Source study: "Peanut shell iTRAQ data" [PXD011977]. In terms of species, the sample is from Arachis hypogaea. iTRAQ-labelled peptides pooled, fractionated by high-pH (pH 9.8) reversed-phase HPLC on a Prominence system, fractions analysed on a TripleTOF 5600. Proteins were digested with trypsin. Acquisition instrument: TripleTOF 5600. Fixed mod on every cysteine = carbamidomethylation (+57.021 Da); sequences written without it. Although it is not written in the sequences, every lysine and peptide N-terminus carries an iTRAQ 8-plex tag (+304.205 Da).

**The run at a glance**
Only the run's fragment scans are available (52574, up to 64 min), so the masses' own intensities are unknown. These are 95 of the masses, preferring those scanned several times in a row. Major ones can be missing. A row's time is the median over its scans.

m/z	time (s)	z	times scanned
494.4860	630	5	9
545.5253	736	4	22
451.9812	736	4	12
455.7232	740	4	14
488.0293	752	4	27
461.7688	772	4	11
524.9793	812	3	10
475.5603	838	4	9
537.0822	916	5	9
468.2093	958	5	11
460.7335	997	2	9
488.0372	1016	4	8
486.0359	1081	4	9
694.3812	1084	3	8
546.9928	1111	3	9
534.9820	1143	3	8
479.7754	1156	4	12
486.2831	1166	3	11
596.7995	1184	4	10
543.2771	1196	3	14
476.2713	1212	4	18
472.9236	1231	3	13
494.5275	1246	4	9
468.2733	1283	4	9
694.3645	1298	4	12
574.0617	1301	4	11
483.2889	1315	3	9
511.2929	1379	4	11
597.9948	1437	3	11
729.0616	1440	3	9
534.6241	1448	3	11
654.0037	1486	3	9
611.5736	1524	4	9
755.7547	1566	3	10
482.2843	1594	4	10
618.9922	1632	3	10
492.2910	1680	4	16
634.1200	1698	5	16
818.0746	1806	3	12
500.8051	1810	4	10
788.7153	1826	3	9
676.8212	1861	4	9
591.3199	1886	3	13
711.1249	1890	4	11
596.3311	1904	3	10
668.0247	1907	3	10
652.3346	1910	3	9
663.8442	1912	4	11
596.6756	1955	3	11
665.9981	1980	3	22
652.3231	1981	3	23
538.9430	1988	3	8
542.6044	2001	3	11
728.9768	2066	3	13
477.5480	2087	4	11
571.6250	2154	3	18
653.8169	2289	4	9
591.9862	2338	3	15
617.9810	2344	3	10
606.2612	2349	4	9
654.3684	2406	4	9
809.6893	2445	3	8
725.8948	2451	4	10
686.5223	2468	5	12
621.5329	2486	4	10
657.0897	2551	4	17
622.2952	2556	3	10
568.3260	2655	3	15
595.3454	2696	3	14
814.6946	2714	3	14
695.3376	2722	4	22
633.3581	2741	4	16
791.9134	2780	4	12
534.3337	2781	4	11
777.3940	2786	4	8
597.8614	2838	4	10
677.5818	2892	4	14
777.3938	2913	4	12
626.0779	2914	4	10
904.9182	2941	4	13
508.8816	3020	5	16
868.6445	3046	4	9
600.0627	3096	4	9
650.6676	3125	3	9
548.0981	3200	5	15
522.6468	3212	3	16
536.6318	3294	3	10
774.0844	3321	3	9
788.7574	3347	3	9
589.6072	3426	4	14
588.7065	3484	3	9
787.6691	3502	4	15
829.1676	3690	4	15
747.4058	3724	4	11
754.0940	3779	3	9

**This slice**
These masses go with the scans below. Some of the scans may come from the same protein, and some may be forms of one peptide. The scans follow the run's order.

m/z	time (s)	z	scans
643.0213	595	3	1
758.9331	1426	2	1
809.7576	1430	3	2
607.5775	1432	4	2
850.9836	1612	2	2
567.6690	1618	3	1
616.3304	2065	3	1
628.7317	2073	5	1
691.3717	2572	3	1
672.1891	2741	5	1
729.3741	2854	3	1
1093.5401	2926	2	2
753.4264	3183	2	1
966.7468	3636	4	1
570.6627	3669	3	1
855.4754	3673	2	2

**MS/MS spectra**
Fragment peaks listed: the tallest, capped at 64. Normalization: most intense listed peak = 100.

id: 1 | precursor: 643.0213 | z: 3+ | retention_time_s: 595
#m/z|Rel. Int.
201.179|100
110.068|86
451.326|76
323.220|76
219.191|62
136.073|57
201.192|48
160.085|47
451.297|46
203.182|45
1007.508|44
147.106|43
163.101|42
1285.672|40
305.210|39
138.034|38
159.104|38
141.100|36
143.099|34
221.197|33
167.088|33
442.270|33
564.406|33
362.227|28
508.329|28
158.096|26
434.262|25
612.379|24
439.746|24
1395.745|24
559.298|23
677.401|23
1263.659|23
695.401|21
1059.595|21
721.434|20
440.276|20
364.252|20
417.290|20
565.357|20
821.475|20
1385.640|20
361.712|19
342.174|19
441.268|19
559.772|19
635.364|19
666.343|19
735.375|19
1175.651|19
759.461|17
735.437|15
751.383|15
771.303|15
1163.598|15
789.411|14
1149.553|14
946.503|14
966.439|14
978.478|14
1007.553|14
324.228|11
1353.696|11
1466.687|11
Hits: no reliable match

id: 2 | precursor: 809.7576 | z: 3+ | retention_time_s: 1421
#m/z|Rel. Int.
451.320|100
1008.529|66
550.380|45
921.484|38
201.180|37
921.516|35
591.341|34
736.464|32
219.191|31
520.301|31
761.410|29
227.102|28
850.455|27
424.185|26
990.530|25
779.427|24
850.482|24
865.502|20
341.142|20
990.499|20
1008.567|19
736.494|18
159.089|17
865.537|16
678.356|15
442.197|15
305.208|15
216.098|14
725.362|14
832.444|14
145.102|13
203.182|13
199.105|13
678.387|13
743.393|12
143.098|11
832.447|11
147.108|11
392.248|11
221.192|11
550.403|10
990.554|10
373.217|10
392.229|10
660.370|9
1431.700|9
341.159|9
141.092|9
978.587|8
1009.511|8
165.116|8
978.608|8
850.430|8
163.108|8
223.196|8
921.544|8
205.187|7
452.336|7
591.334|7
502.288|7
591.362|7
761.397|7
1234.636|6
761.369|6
Hits:
- SQASTAASPENTLEWVK (confidence 0.99)
From: lactoylglutathione lyase (Ahy_A03g014445, A0A445DY22)
Ion assignments:
mz,ion
451.320,y1+
550.380,y2+
736.464,y3+
865.502,y4+
978.587,y5+
392.248,b1+
520.301,b2+
591.341,b3+
779.427,b5+
850.455,b6+
921.484,b7+
1008.529,b8+
1234.636,b10+
1009.511,y16-H2O++
502.288,b2-H2O+
660.370,b4-H2O+
761.410,b5-H2O+
832.447,b6-H2O+
990.530,b8-H2O+
1431.700,b12-H2O+
199.105,internal-PE-CO
216.098,internal-NT
227.102,internal-PE
341.142,internal-PEN
159.089,W immonium

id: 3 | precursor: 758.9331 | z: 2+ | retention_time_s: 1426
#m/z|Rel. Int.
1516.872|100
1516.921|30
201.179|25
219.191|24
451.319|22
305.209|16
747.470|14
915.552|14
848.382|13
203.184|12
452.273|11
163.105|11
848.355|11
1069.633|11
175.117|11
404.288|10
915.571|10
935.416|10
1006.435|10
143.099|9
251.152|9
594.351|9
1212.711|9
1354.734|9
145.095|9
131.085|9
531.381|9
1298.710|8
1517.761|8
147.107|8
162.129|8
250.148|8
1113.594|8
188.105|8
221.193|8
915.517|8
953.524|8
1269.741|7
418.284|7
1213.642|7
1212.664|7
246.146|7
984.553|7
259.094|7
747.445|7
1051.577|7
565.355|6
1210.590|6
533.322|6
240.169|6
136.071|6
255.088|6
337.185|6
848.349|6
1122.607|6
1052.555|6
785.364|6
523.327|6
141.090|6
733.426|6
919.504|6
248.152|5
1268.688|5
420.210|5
Hits:
- VEGLESFK (confidence 0.90)
From: Flavin-containing monooxygenase (Ahy_B06g080483, A0A444YI16)
Ion assignments:
mz,ion
451.319,y1+
984.553,y6+
1113.594,y7+
404.288,b1+
533.322,b2+
919.504,b6+
1516.872,parent+

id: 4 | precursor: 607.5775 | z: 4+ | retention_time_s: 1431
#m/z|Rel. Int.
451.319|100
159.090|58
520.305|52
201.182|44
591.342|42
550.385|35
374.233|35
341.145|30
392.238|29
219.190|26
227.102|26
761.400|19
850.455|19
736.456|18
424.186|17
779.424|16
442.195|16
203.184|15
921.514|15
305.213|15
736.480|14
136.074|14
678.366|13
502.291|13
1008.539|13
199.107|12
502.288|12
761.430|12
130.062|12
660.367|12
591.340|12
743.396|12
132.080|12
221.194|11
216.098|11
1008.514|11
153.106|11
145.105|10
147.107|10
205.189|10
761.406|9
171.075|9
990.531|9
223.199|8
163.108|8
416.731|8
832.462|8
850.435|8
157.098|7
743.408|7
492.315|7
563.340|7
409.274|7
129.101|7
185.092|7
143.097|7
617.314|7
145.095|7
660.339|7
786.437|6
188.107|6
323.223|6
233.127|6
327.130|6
The same neutral mass as scan 2, in a different charge state and at about the same time. The peaks in common include scan 2's b2+, b3+, b5+, b6+, b8+, y1+, y2+ and y3+.
Hits:
- SQASTAASPENTLEWVK (confidence 0.99)
From: lactoylglutathione lyase (Ahy_A03g014445, A0A445DY22)
Ion assignments:
mz,ion
451.319,y1+
550.385,y2+
736.456,y3+
392.238,b1+
520.305,b2+
591.340,b3+
678.366,b4+
779.424,b5+
850.455,b6+
1008.514,b8+
502.291,b2-H2O+
660.367,b4-H2O+
761.406,b5-H2O+
832.462,b6-H2O+
990.531,b8-H2O+
492.315,a2+
563.340,a3+
157.098,internal-SP-CO
185.092,internal-SP
199.107,internal-PE-CO
216.098,internal-NT
227.102,internal-PE
341.145,internal-PEN
442.195,internal-PENT
159.090,W immonium
305.213,intact tag

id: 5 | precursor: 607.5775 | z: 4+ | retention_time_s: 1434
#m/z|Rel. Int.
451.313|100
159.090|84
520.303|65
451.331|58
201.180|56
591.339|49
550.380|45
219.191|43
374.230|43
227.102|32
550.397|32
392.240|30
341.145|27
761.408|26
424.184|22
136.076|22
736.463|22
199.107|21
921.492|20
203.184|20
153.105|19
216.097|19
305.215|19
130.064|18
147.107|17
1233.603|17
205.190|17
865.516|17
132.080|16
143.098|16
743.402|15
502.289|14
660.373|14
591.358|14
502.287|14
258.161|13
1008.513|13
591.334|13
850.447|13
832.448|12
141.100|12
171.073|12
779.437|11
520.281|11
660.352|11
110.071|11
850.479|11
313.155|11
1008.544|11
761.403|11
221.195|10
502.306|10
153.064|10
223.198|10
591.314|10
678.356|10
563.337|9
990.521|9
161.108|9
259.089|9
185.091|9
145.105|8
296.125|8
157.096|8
Same precursor as scan 4 and at about the same time. Shared peaks include scan 4's b2+, b3+, b4+, b6+, b8+, y1+, y2+ and y3+.
Hits:
- SQASTAASPENTLEWVK (confidence 0.99)
From: lactoylglutathione lyase (Ahy_A03g014445, A0A445DY22)
Ion assignments:
mz,ion
451.313,y1+
550.380,y2+
736.463,y3+
865.516,y4+
392.240,b1+
520.303,b2+
591.339,b3+
678.356,b4+
850.447,b6+
921.492,b7+
1008.513,b8+
502.289,b2-H2O+
660.352,b4-H2O+
761.408,b5-H2O+
832.448,b6-H2O+
990.521,b8-H2O+
563.337,a3+
341.145,internal-PEN
159.090,W immonium

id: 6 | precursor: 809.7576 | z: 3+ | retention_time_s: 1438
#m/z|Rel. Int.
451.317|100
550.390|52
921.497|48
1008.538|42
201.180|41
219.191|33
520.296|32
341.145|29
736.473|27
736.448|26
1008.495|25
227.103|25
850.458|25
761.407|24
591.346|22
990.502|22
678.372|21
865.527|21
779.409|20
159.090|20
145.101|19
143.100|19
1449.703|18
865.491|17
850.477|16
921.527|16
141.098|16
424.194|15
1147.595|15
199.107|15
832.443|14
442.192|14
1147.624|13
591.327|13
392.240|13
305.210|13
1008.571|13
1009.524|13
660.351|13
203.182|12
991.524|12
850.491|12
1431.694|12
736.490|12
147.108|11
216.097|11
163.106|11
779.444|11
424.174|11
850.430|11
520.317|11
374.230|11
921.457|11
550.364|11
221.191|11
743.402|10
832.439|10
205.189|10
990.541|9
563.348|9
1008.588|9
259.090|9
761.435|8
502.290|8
Same precursor as scan 2 and at about the same time. Shared peaks include that scan's b5+, b6+, b7+, b8+, y1+, y2+, y3+ and y4+.
Hits:
- SQASTAASPENTLEWVK (confidence 0.99)
From: lactoylglutathione lyase (Ahy_A03g014445, A0A445DY22)
Ion assignments:
mz,ion
451.317,y1+
550.390,y2+
736.473,y3+
865.491,y4+
392.240,b1+
520.296,b2+
591.346,b3+
678.372,b4+
779.409,b5+
850.458,b6+
921.497,b7+
1008.538,b8+
1449.703,b12+
1009.524,y16-H2O++
502.290,b2-H2O+
660.351,b4-H2O+
761.407,b5-H2O+
832.443,b6-H2O+
990.502,b8-H2O+
1431.694,b12-H2O+
563.348,a3+
199.107,internal-PE-CO
216.097,internal-NT
227.103,internal-PE
341.145,internal-PEN
442.192,internal-PENT
159.090,W immonium
305.210,intact tag

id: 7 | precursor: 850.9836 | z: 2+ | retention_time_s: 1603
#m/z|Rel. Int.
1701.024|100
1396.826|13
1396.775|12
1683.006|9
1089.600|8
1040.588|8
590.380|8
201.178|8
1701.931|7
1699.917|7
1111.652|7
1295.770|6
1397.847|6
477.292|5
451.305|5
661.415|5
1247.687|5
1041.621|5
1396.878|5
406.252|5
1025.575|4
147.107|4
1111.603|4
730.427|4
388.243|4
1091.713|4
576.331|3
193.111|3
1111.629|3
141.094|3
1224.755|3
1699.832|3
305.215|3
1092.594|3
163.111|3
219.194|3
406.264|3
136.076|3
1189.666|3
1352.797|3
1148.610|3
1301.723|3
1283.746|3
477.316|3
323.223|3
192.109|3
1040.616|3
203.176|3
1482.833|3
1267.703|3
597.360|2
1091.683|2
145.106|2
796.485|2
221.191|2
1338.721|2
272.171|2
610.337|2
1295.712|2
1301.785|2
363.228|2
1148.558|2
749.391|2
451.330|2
Hits:
- TAIAPVNPTFLPR (confidence 0.90)
From: RRM domain-containing protein (Ahy_A10g048987, A0A445B6I1)
Ion assignments:
mz,ion
272.171,y2+
730.427,y6+
1040.588,y9+
1111.629,y10+
1295.770,y12+
406.264,b1+
477.292,b2+
590.380,b3+
661.415,b4+
305.215,intact tag

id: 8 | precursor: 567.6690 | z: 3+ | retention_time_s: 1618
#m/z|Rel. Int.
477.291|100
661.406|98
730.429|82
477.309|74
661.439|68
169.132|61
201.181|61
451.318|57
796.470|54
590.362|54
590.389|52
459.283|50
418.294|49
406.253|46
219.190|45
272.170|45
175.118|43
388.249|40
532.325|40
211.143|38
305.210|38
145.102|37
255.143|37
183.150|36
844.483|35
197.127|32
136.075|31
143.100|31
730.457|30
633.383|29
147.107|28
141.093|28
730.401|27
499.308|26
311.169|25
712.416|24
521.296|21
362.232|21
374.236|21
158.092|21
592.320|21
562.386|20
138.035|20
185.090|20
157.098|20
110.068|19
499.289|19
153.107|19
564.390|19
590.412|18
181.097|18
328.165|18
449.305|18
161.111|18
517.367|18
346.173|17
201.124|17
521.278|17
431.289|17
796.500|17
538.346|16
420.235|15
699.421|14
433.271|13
The same neutral mass as scan 7, at another charge and at about the same time. Shared peaks include that scan's b1+, b2+, b3+, b4+, y2+ and y6+.
Hits:
- TAIAPVNPTFLPR (confidence 0.99)
From: RRM domain-containing protein (Ahy_A10g048987, A0A445B6I1)
Ion assignments:
mz,ion
175.118,y1+
272.170,y2+
532.325,y4+
633.383,y5+
730.429,y6+
844.483,y7+
406.253,b1+
477.291,b2+
590.389,b3+
661.406,b4+
158.092,y1-NH3+
255.143,y2-NH3+
712.416,y6-H2O+
459.283,b2-H2O+
449.305,a2+
562.386,a3+
311.169,internal-PVN
328.165,internal-PTF-H2O
346.173,internal-PTF
305.210,intact tag

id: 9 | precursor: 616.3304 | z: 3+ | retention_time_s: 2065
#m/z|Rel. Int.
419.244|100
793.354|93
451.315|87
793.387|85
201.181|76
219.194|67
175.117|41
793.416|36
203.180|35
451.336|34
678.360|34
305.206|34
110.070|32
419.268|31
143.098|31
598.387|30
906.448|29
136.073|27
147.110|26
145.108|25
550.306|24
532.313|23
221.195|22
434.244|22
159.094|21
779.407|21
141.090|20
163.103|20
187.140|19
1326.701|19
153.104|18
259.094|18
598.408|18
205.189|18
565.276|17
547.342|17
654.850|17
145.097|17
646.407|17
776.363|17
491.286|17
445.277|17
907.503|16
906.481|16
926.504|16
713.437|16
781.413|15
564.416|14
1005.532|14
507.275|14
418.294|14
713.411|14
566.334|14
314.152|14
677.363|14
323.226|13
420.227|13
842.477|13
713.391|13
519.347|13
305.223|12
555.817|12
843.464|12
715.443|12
Hits:
- NMQDLVEDFK (confidence 0.99)
From: Keratin, type II cytoskeletal 5 (KRT5, P13647, Homo sapiens) (or a close relative), a common contaminant
Ion assignments:
mz,ion
451.315,y1+
598.387,y2+
713.411,y3+
550.306,b2+
678.360,b3+
793.387,b4+
906.481,b5+
1005.532,b6+
776.363,b4-NH3+

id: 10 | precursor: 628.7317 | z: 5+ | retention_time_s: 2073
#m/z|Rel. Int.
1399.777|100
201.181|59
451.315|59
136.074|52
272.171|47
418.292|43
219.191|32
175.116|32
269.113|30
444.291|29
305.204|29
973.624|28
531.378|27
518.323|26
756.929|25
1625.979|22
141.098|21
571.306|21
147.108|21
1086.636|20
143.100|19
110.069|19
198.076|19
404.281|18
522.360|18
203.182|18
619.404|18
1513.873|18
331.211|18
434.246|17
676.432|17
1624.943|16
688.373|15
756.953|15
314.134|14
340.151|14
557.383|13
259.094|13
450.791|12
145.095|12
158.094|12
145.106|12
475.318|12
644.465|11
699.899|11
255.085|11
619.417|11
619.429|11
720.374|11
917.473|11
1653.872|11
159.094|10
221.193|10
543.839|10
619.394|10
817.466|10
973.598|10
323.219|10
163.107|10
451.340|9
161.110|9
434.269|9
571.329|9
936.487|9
Hits:
- EHFVGDKDVQVLDDDDFILVGR (confidence 0.65)
From: 4-hydroxy-tetrahydrodipicolinate synthase (Ahy_A02g005312, A0A445E6E9), if the peptide is right
Ion assignments:
mz,ion
175.116,y1+
331.211,y3+
444.291,y4+
557.383,y5+
571.306,b2+
817.466,b4+
158.094,y1-NH3+
917.473,y8-NH3+
110.069,H immonium

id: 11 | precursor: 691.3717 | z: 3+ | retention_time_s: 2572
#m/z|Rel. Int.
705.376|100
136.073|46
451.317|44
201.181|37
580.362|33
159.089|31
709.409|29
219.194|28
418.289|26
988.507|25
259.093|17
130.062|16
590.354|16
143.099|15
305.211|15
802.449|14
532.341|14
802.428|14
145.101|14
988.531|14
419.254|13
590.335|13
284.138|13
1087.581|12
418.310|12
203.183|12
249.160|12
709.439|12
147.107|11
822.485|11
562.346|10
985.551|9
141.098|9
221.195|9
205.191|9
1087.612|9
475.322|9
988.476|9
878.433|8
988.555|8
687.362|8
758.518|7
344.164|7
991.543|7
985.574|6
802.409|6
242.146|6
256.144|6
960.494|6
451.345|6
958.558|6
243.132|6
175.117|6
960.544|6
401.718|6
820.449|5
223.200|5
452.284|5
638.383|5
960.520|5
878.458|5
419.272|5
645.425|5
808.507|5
Hits:
- LGDDPWVYLEEK (confidence 0.99)
From: Calcium-transporting ATPase (Ahy_A07g037432, A0A445CIU0)
Ion assignments:
mz,ion
451.317,y1+
580.362,y2+
709.409,y3+
822.485,y4+
985.551,y5+
418.289,b1+
475.322,b2+
590.354,b3+
705.376,b4+
802.428,b5+
988.507,b6+
1087.581,b7+
687.362,b4-H2O+
562.346,a3+
256.144,internal-PW-CO
259.093,internal-EE
284.138,internal-PW
136.073,Y immonium
159.089,W immonium

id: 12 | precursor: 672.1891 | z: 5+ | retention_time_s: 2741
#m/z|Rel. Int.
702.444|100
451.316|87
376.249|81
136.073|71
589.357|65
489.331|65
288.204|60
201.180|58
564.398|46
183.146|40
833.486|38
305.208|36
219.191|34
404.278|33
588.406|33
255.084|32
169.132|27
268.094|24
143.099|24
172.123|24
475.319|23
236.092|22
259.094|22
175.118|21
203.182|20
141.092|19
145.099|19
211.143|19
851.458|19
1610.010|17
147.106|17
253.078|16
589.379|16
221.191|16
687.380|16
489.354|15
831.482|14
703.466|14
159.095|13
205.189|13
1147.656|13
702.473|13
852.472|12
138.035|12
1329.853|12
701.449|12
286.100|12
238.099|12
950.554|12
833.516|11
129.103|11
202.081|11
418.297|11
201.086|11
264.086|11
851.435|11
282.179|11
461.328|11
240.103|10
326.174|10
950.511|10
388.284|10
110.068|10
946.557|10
Hits: no peptide assigned

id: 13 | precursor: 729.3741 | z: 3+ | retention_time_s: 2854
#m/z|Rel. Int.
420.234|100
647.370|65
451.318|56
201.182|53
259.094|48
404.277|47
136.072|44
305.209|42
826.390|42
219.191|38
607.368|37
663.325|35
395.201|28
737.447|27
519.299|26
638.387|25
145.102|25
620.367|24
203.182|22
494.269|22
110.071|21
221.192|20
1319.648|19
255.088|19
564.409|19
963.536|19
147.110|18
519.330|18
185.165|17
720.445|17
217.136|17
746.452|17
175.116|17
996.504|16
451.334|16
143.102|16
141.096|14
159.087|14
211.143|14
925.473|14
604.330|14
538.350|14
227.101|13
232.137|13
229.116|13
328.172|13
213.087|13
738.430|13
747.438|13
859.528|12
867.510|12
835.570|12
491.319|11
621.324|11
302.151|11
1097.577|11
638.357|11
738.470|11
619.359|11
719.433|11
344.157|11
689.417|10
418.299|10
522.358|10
Hits:
- DVQVLDDDDFILVGRY (confidence 0.99)
From: 4-hydroxy-tetrahydrodipicolinate synthase (Ahy_A02g005312, A0A445E6E9)
Ion assignments:
mz,ion
395.201,y3+
494.269,y4+
607.368,y5+
720.445,y6+
867.510,y7+
1097.577,y9+
420.234,b1+
519.299,b2+
647.370,b3+
746.452,b4+
859.528,b5+
1319.648,b9+
491.319,a2+
619.359,a3+

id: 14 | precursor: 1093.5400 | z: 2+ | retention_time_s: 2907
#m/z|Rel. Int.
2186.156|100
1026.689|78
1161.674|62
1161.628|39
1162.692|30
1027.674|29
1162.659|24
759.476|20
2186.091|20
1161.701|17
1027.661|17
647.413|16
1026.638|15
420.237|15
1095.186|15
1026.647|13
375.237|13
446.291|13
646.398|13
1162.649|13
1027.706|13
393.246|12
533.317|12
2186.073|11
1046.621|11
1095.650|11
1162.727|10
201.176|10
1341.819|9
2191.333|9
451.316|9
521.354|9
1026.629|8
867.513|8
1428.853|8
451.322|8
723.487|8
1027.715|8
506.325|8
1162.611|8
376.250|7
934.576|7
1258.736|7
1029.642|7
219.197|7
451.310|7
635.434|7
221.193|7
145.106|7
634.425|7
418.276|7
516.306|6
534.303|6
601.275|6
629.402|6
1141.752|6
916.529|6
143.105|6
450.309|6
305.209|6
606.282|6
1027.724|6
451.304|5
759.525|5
Hits:
- DVQVLDDDDFILVGRY (confidence 0.60)
From: 4-hydroxy-tetrahydrodipicolinate synthase (Ahy_A02g005312, A0A445E6E9), if the peptide is right
Ion assignments:
mz,ion
867.513,y7+
420.237,b1+

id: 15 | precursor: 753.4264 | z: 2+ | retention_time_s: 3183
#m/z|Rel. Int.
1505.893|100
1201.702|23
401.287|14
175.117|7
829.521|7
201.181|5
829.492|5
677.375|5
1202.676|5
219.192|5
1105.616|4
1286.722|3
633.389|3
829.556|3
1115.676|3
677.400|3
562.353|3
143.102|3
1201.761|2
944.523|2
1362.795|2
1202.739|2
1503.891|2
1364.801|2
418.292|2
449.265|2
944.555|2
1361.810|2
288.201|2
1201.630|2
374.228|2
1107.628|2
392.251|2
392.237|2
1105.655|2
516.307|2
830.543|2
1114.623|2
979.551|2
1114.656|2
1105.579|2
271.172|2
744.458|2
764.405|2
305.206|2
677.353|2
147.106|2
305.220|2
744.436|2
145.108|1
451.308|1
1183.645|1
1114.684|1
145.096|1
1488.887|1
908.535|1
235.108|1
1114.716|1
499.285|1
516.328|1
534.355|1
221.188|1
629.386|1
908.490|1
Hits:
- SGIDSLLDILR (confidence 0.99)
From: Tudor domain-containing protein (Ahy_B04g069693, A0A444ZD98)
Ion assignments:
mz,ion
175.117,y1+
288.201,y2+
401.287,y3+
516.307,y4+
629.386,y5+
829.521,y7+
944.555,y8+
1114.656,y10+
392.251,b1+
449.265,b2+
562.353,b3+
677.375,b4+
764.405,b5+
1105.616,b8+
271.172,y2-NH3+
499.285,y4-NH3+
534.355,a3+
744.436,parent-H2O++

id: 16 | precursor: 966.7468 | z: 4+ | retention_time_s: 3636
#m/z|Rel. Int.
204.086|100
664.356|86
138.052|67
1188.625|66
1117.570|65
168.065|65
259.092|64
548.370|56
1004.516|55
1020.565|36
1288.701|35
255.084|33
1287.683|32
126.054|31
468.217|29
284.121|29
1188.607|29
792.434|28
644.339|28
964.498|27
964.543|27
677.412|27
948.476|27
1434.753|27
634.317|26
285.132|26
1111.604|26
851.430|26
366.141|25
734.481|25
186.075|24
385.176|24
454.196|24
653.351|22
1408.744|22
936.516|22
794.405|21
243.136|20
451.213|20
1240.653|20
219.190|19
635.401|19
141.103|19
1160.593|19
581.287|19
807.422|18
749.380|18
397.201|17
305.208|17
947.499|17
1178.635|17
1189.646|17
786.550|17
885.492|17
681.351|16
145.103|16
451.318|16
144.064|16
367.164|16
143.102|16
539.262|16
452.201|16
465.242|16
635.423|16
Hits:
- STALDVEGTFSNSPLFFGGPLEEGLFLVSPK (confidence 0.90)
From: Uncharacterized protein (Ahy_A04g017594, A0A445DBJ8)
Ion assignments:
mz,ion
451.318,y1+
548.370,y2+
635.401,y3+
734.481,y4+
677.412,b4+
792.434,b5+
1020.565,b7+
1178.635,b9+
1160.593,b9-H2O+

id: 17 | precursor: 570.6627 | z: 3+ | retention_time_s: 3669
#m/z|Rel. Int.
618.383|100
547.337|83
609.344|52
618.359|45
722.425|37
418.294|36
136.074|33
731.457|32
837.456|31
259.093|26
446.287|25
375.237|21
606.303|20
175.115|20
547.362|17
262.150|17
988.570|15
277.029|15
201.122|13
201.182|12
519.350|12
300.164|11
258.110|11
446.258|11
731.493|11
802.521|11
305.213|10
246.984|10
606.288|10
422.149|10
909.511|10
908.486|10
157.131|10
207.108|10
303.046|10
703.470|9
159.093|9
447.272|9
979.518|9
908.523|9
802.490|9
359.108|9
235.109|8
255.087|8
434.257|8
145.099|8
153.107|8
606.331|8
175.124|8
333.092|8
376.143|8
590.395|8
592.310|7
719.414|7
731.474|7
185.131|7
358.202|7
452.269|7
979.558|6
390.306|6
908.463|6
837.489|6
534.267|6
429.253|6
Hits:
- LEALAADLYALSR (confidence 0.99)
From: BRCT domain-containing protein (Ahy_B10g105951, A0A444X9A2)
Ion assignments:
mz,ion
262.150,y2+
375.237,y3+
609.344,y5+
722.425,y6+
837.456,y7+
908.486,y8+
979.518,y9+
418.294,b1+
547.337,b2+
618.383,b3+
731.457,b4+
802.490,b5+
988.570,b7+
358.202,y3-NH3+
429.253,y4-NH3+
592.310,y5-NH3+
390.306,a1+
519.350,a2+
703.470,a4+
201.122,internal-LS
235.109,internal-YA
258.110,internal-AAD
136.074,Y immonium
305.213,intact tag

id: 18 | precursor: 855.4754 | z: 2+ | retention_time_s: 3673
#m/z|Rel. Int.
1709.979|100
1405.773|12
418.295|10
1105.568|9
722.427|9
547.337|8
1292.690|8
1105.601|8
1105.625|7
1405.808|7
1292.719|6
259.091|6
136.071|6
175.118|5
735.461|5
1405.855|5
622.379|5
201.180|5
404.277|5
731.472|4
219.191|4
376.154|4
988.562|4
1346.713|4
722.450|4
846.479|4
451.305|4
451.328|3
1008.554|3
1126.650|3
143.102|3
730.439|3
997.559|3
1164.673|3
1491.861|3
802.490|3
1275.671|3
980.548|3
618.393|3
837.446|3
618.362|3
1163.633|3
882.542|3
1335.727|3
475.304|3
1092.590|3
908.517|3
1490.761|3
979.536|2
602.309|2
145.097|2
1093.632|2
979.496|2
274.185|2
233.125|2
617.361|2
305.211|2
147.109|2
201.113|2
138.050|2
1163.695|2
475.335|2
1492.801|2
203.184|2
Same neutral mass as scan 17, at another charge and at about the same time. The peaks in common include that scan's b1+, b2+, b4+, b5+, b7+, y6+, y7+ and y9+.
Hits:
- LEALAADLYALSR (confidence 0.99)
From: BRCT domain-containing protein (Ahy_B10g105951, A0A444X9A2)
Ion assignments:
mz,ion
175.118,y1+
722.427,y6+
837.446,y7+
979.536,y9+
1092.590,y10+
1163.633,y11+
1292.690,y12+
418.295,b1+
547.337,b2+
731.472,b4+
802.490,b5+
988.562,b7+
1335.727,b10+
1275.671,y12-NH3+
846.479,parent-H2O++
305.211,intact tag
980.548,y9+ isotope

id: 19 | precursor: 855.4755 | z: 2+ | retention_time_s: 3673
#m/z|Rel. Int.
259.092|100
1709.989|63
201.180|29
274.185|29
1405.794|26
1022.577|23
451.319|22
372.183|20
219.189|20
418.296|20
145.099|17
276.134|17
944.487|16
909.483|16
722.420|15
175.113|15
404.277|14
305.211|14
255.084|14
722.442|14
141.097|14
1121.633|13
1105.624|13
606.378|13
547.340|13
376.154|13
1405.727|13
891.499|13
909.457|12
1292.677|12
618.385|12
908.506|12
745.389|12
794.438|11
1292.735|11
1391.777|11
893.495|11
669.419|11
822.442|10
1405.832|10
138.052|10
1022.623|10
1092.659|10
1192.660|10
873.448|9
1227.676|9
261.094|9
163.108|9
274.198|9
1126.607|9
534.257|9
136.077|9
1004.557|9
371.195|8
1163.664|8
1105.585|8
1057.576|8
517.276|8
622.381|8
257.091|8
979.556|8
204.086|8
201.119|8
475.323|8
Hits:
- LEALAADLYALSR (confidence 0.45)
From: BRCT domain-containing protein (Ahy_B10g105951, A0A444X9A2), if the peptide is right
Ion assignments:
mz,ion
722.420,y6+
1163.664,y11+
1292.677,y12+
418.296,b1+
547.340,b2+
618.385,b3+
136.077,Y immonium
305.211,intact tag

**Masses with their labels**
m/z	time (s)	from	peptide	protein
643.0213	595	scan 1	unknown	-
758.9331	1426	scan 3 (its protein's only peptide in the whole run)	VEGLESFK	Flavin-containing monooxygenase (A0A444YI16) (rests on one peptide)
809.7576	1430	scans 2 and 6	SQASTAASPENTLEWVK	lactoylglutathione lyase (A0A445DY22)
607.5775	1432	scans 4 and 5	SQASTAASPENTLEWVK	lactoylglutathione lyase (A0A445DY22)
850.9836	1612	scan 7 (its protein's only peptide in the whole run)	TAIAPVNPTFLPR	RRM domain-containing protein (A0A445B6I1) (rests on one peptide)
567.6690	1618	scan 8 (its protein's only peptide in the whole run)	TAIAPVNPTFLPR	RRM domain-containing protein (A0A445B6I1) (rests on one peptide)
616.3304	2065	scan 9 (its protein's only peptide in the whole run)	NMQDLVEDFK	KRT5 of Homo sapiens (or a close relative), a contaminant (rests on one peptide)
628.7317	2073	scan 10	EHFVGDKDVQVLDDDDFILVGR (uncertain)	4-hydroxy-tetrahydrodipicolinate synthase (A0A445E6E9), if the peptide is right
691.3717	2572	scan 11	LGDDPWVYLEEK	Calcium-transporting ATPase (A0A445CIU0)
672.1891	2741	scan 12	unknown	-
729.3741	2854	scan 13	DVQVLDDDDFILVGRY	4-hydroxy-tetrahydrodipicolinate synthase (A0A445E6E9)
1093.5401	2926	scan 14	DVQVLDDDDFILVGRY (uncertain)	4-hydroxy-tetrahydrodipicolinate synthase (A0A445E6E9), if the peptide is right
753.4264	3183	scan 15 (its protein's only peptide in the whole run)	SGIDSLLDILR	Tudor domain-containing protein (A0A444ZD98) (rests on one peptide)
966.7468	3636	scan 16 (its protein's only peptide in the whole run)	STALDVEGTFSNSPLFFGGPLEEGLFLVSPK	Uncharacterized protein (A0A445DBJ8) (rests on one peptide)
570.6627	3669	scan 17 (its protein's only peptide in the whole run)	LEALAADLYALSR	BRCT domain-containing protein (A0A444X9A2) (rests on one peptide)
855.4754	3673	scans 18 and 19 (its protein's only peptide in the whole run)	LEALAADLYALSR	BRCT domain-containing protein (A0A444X9A2) (rests on one peptide)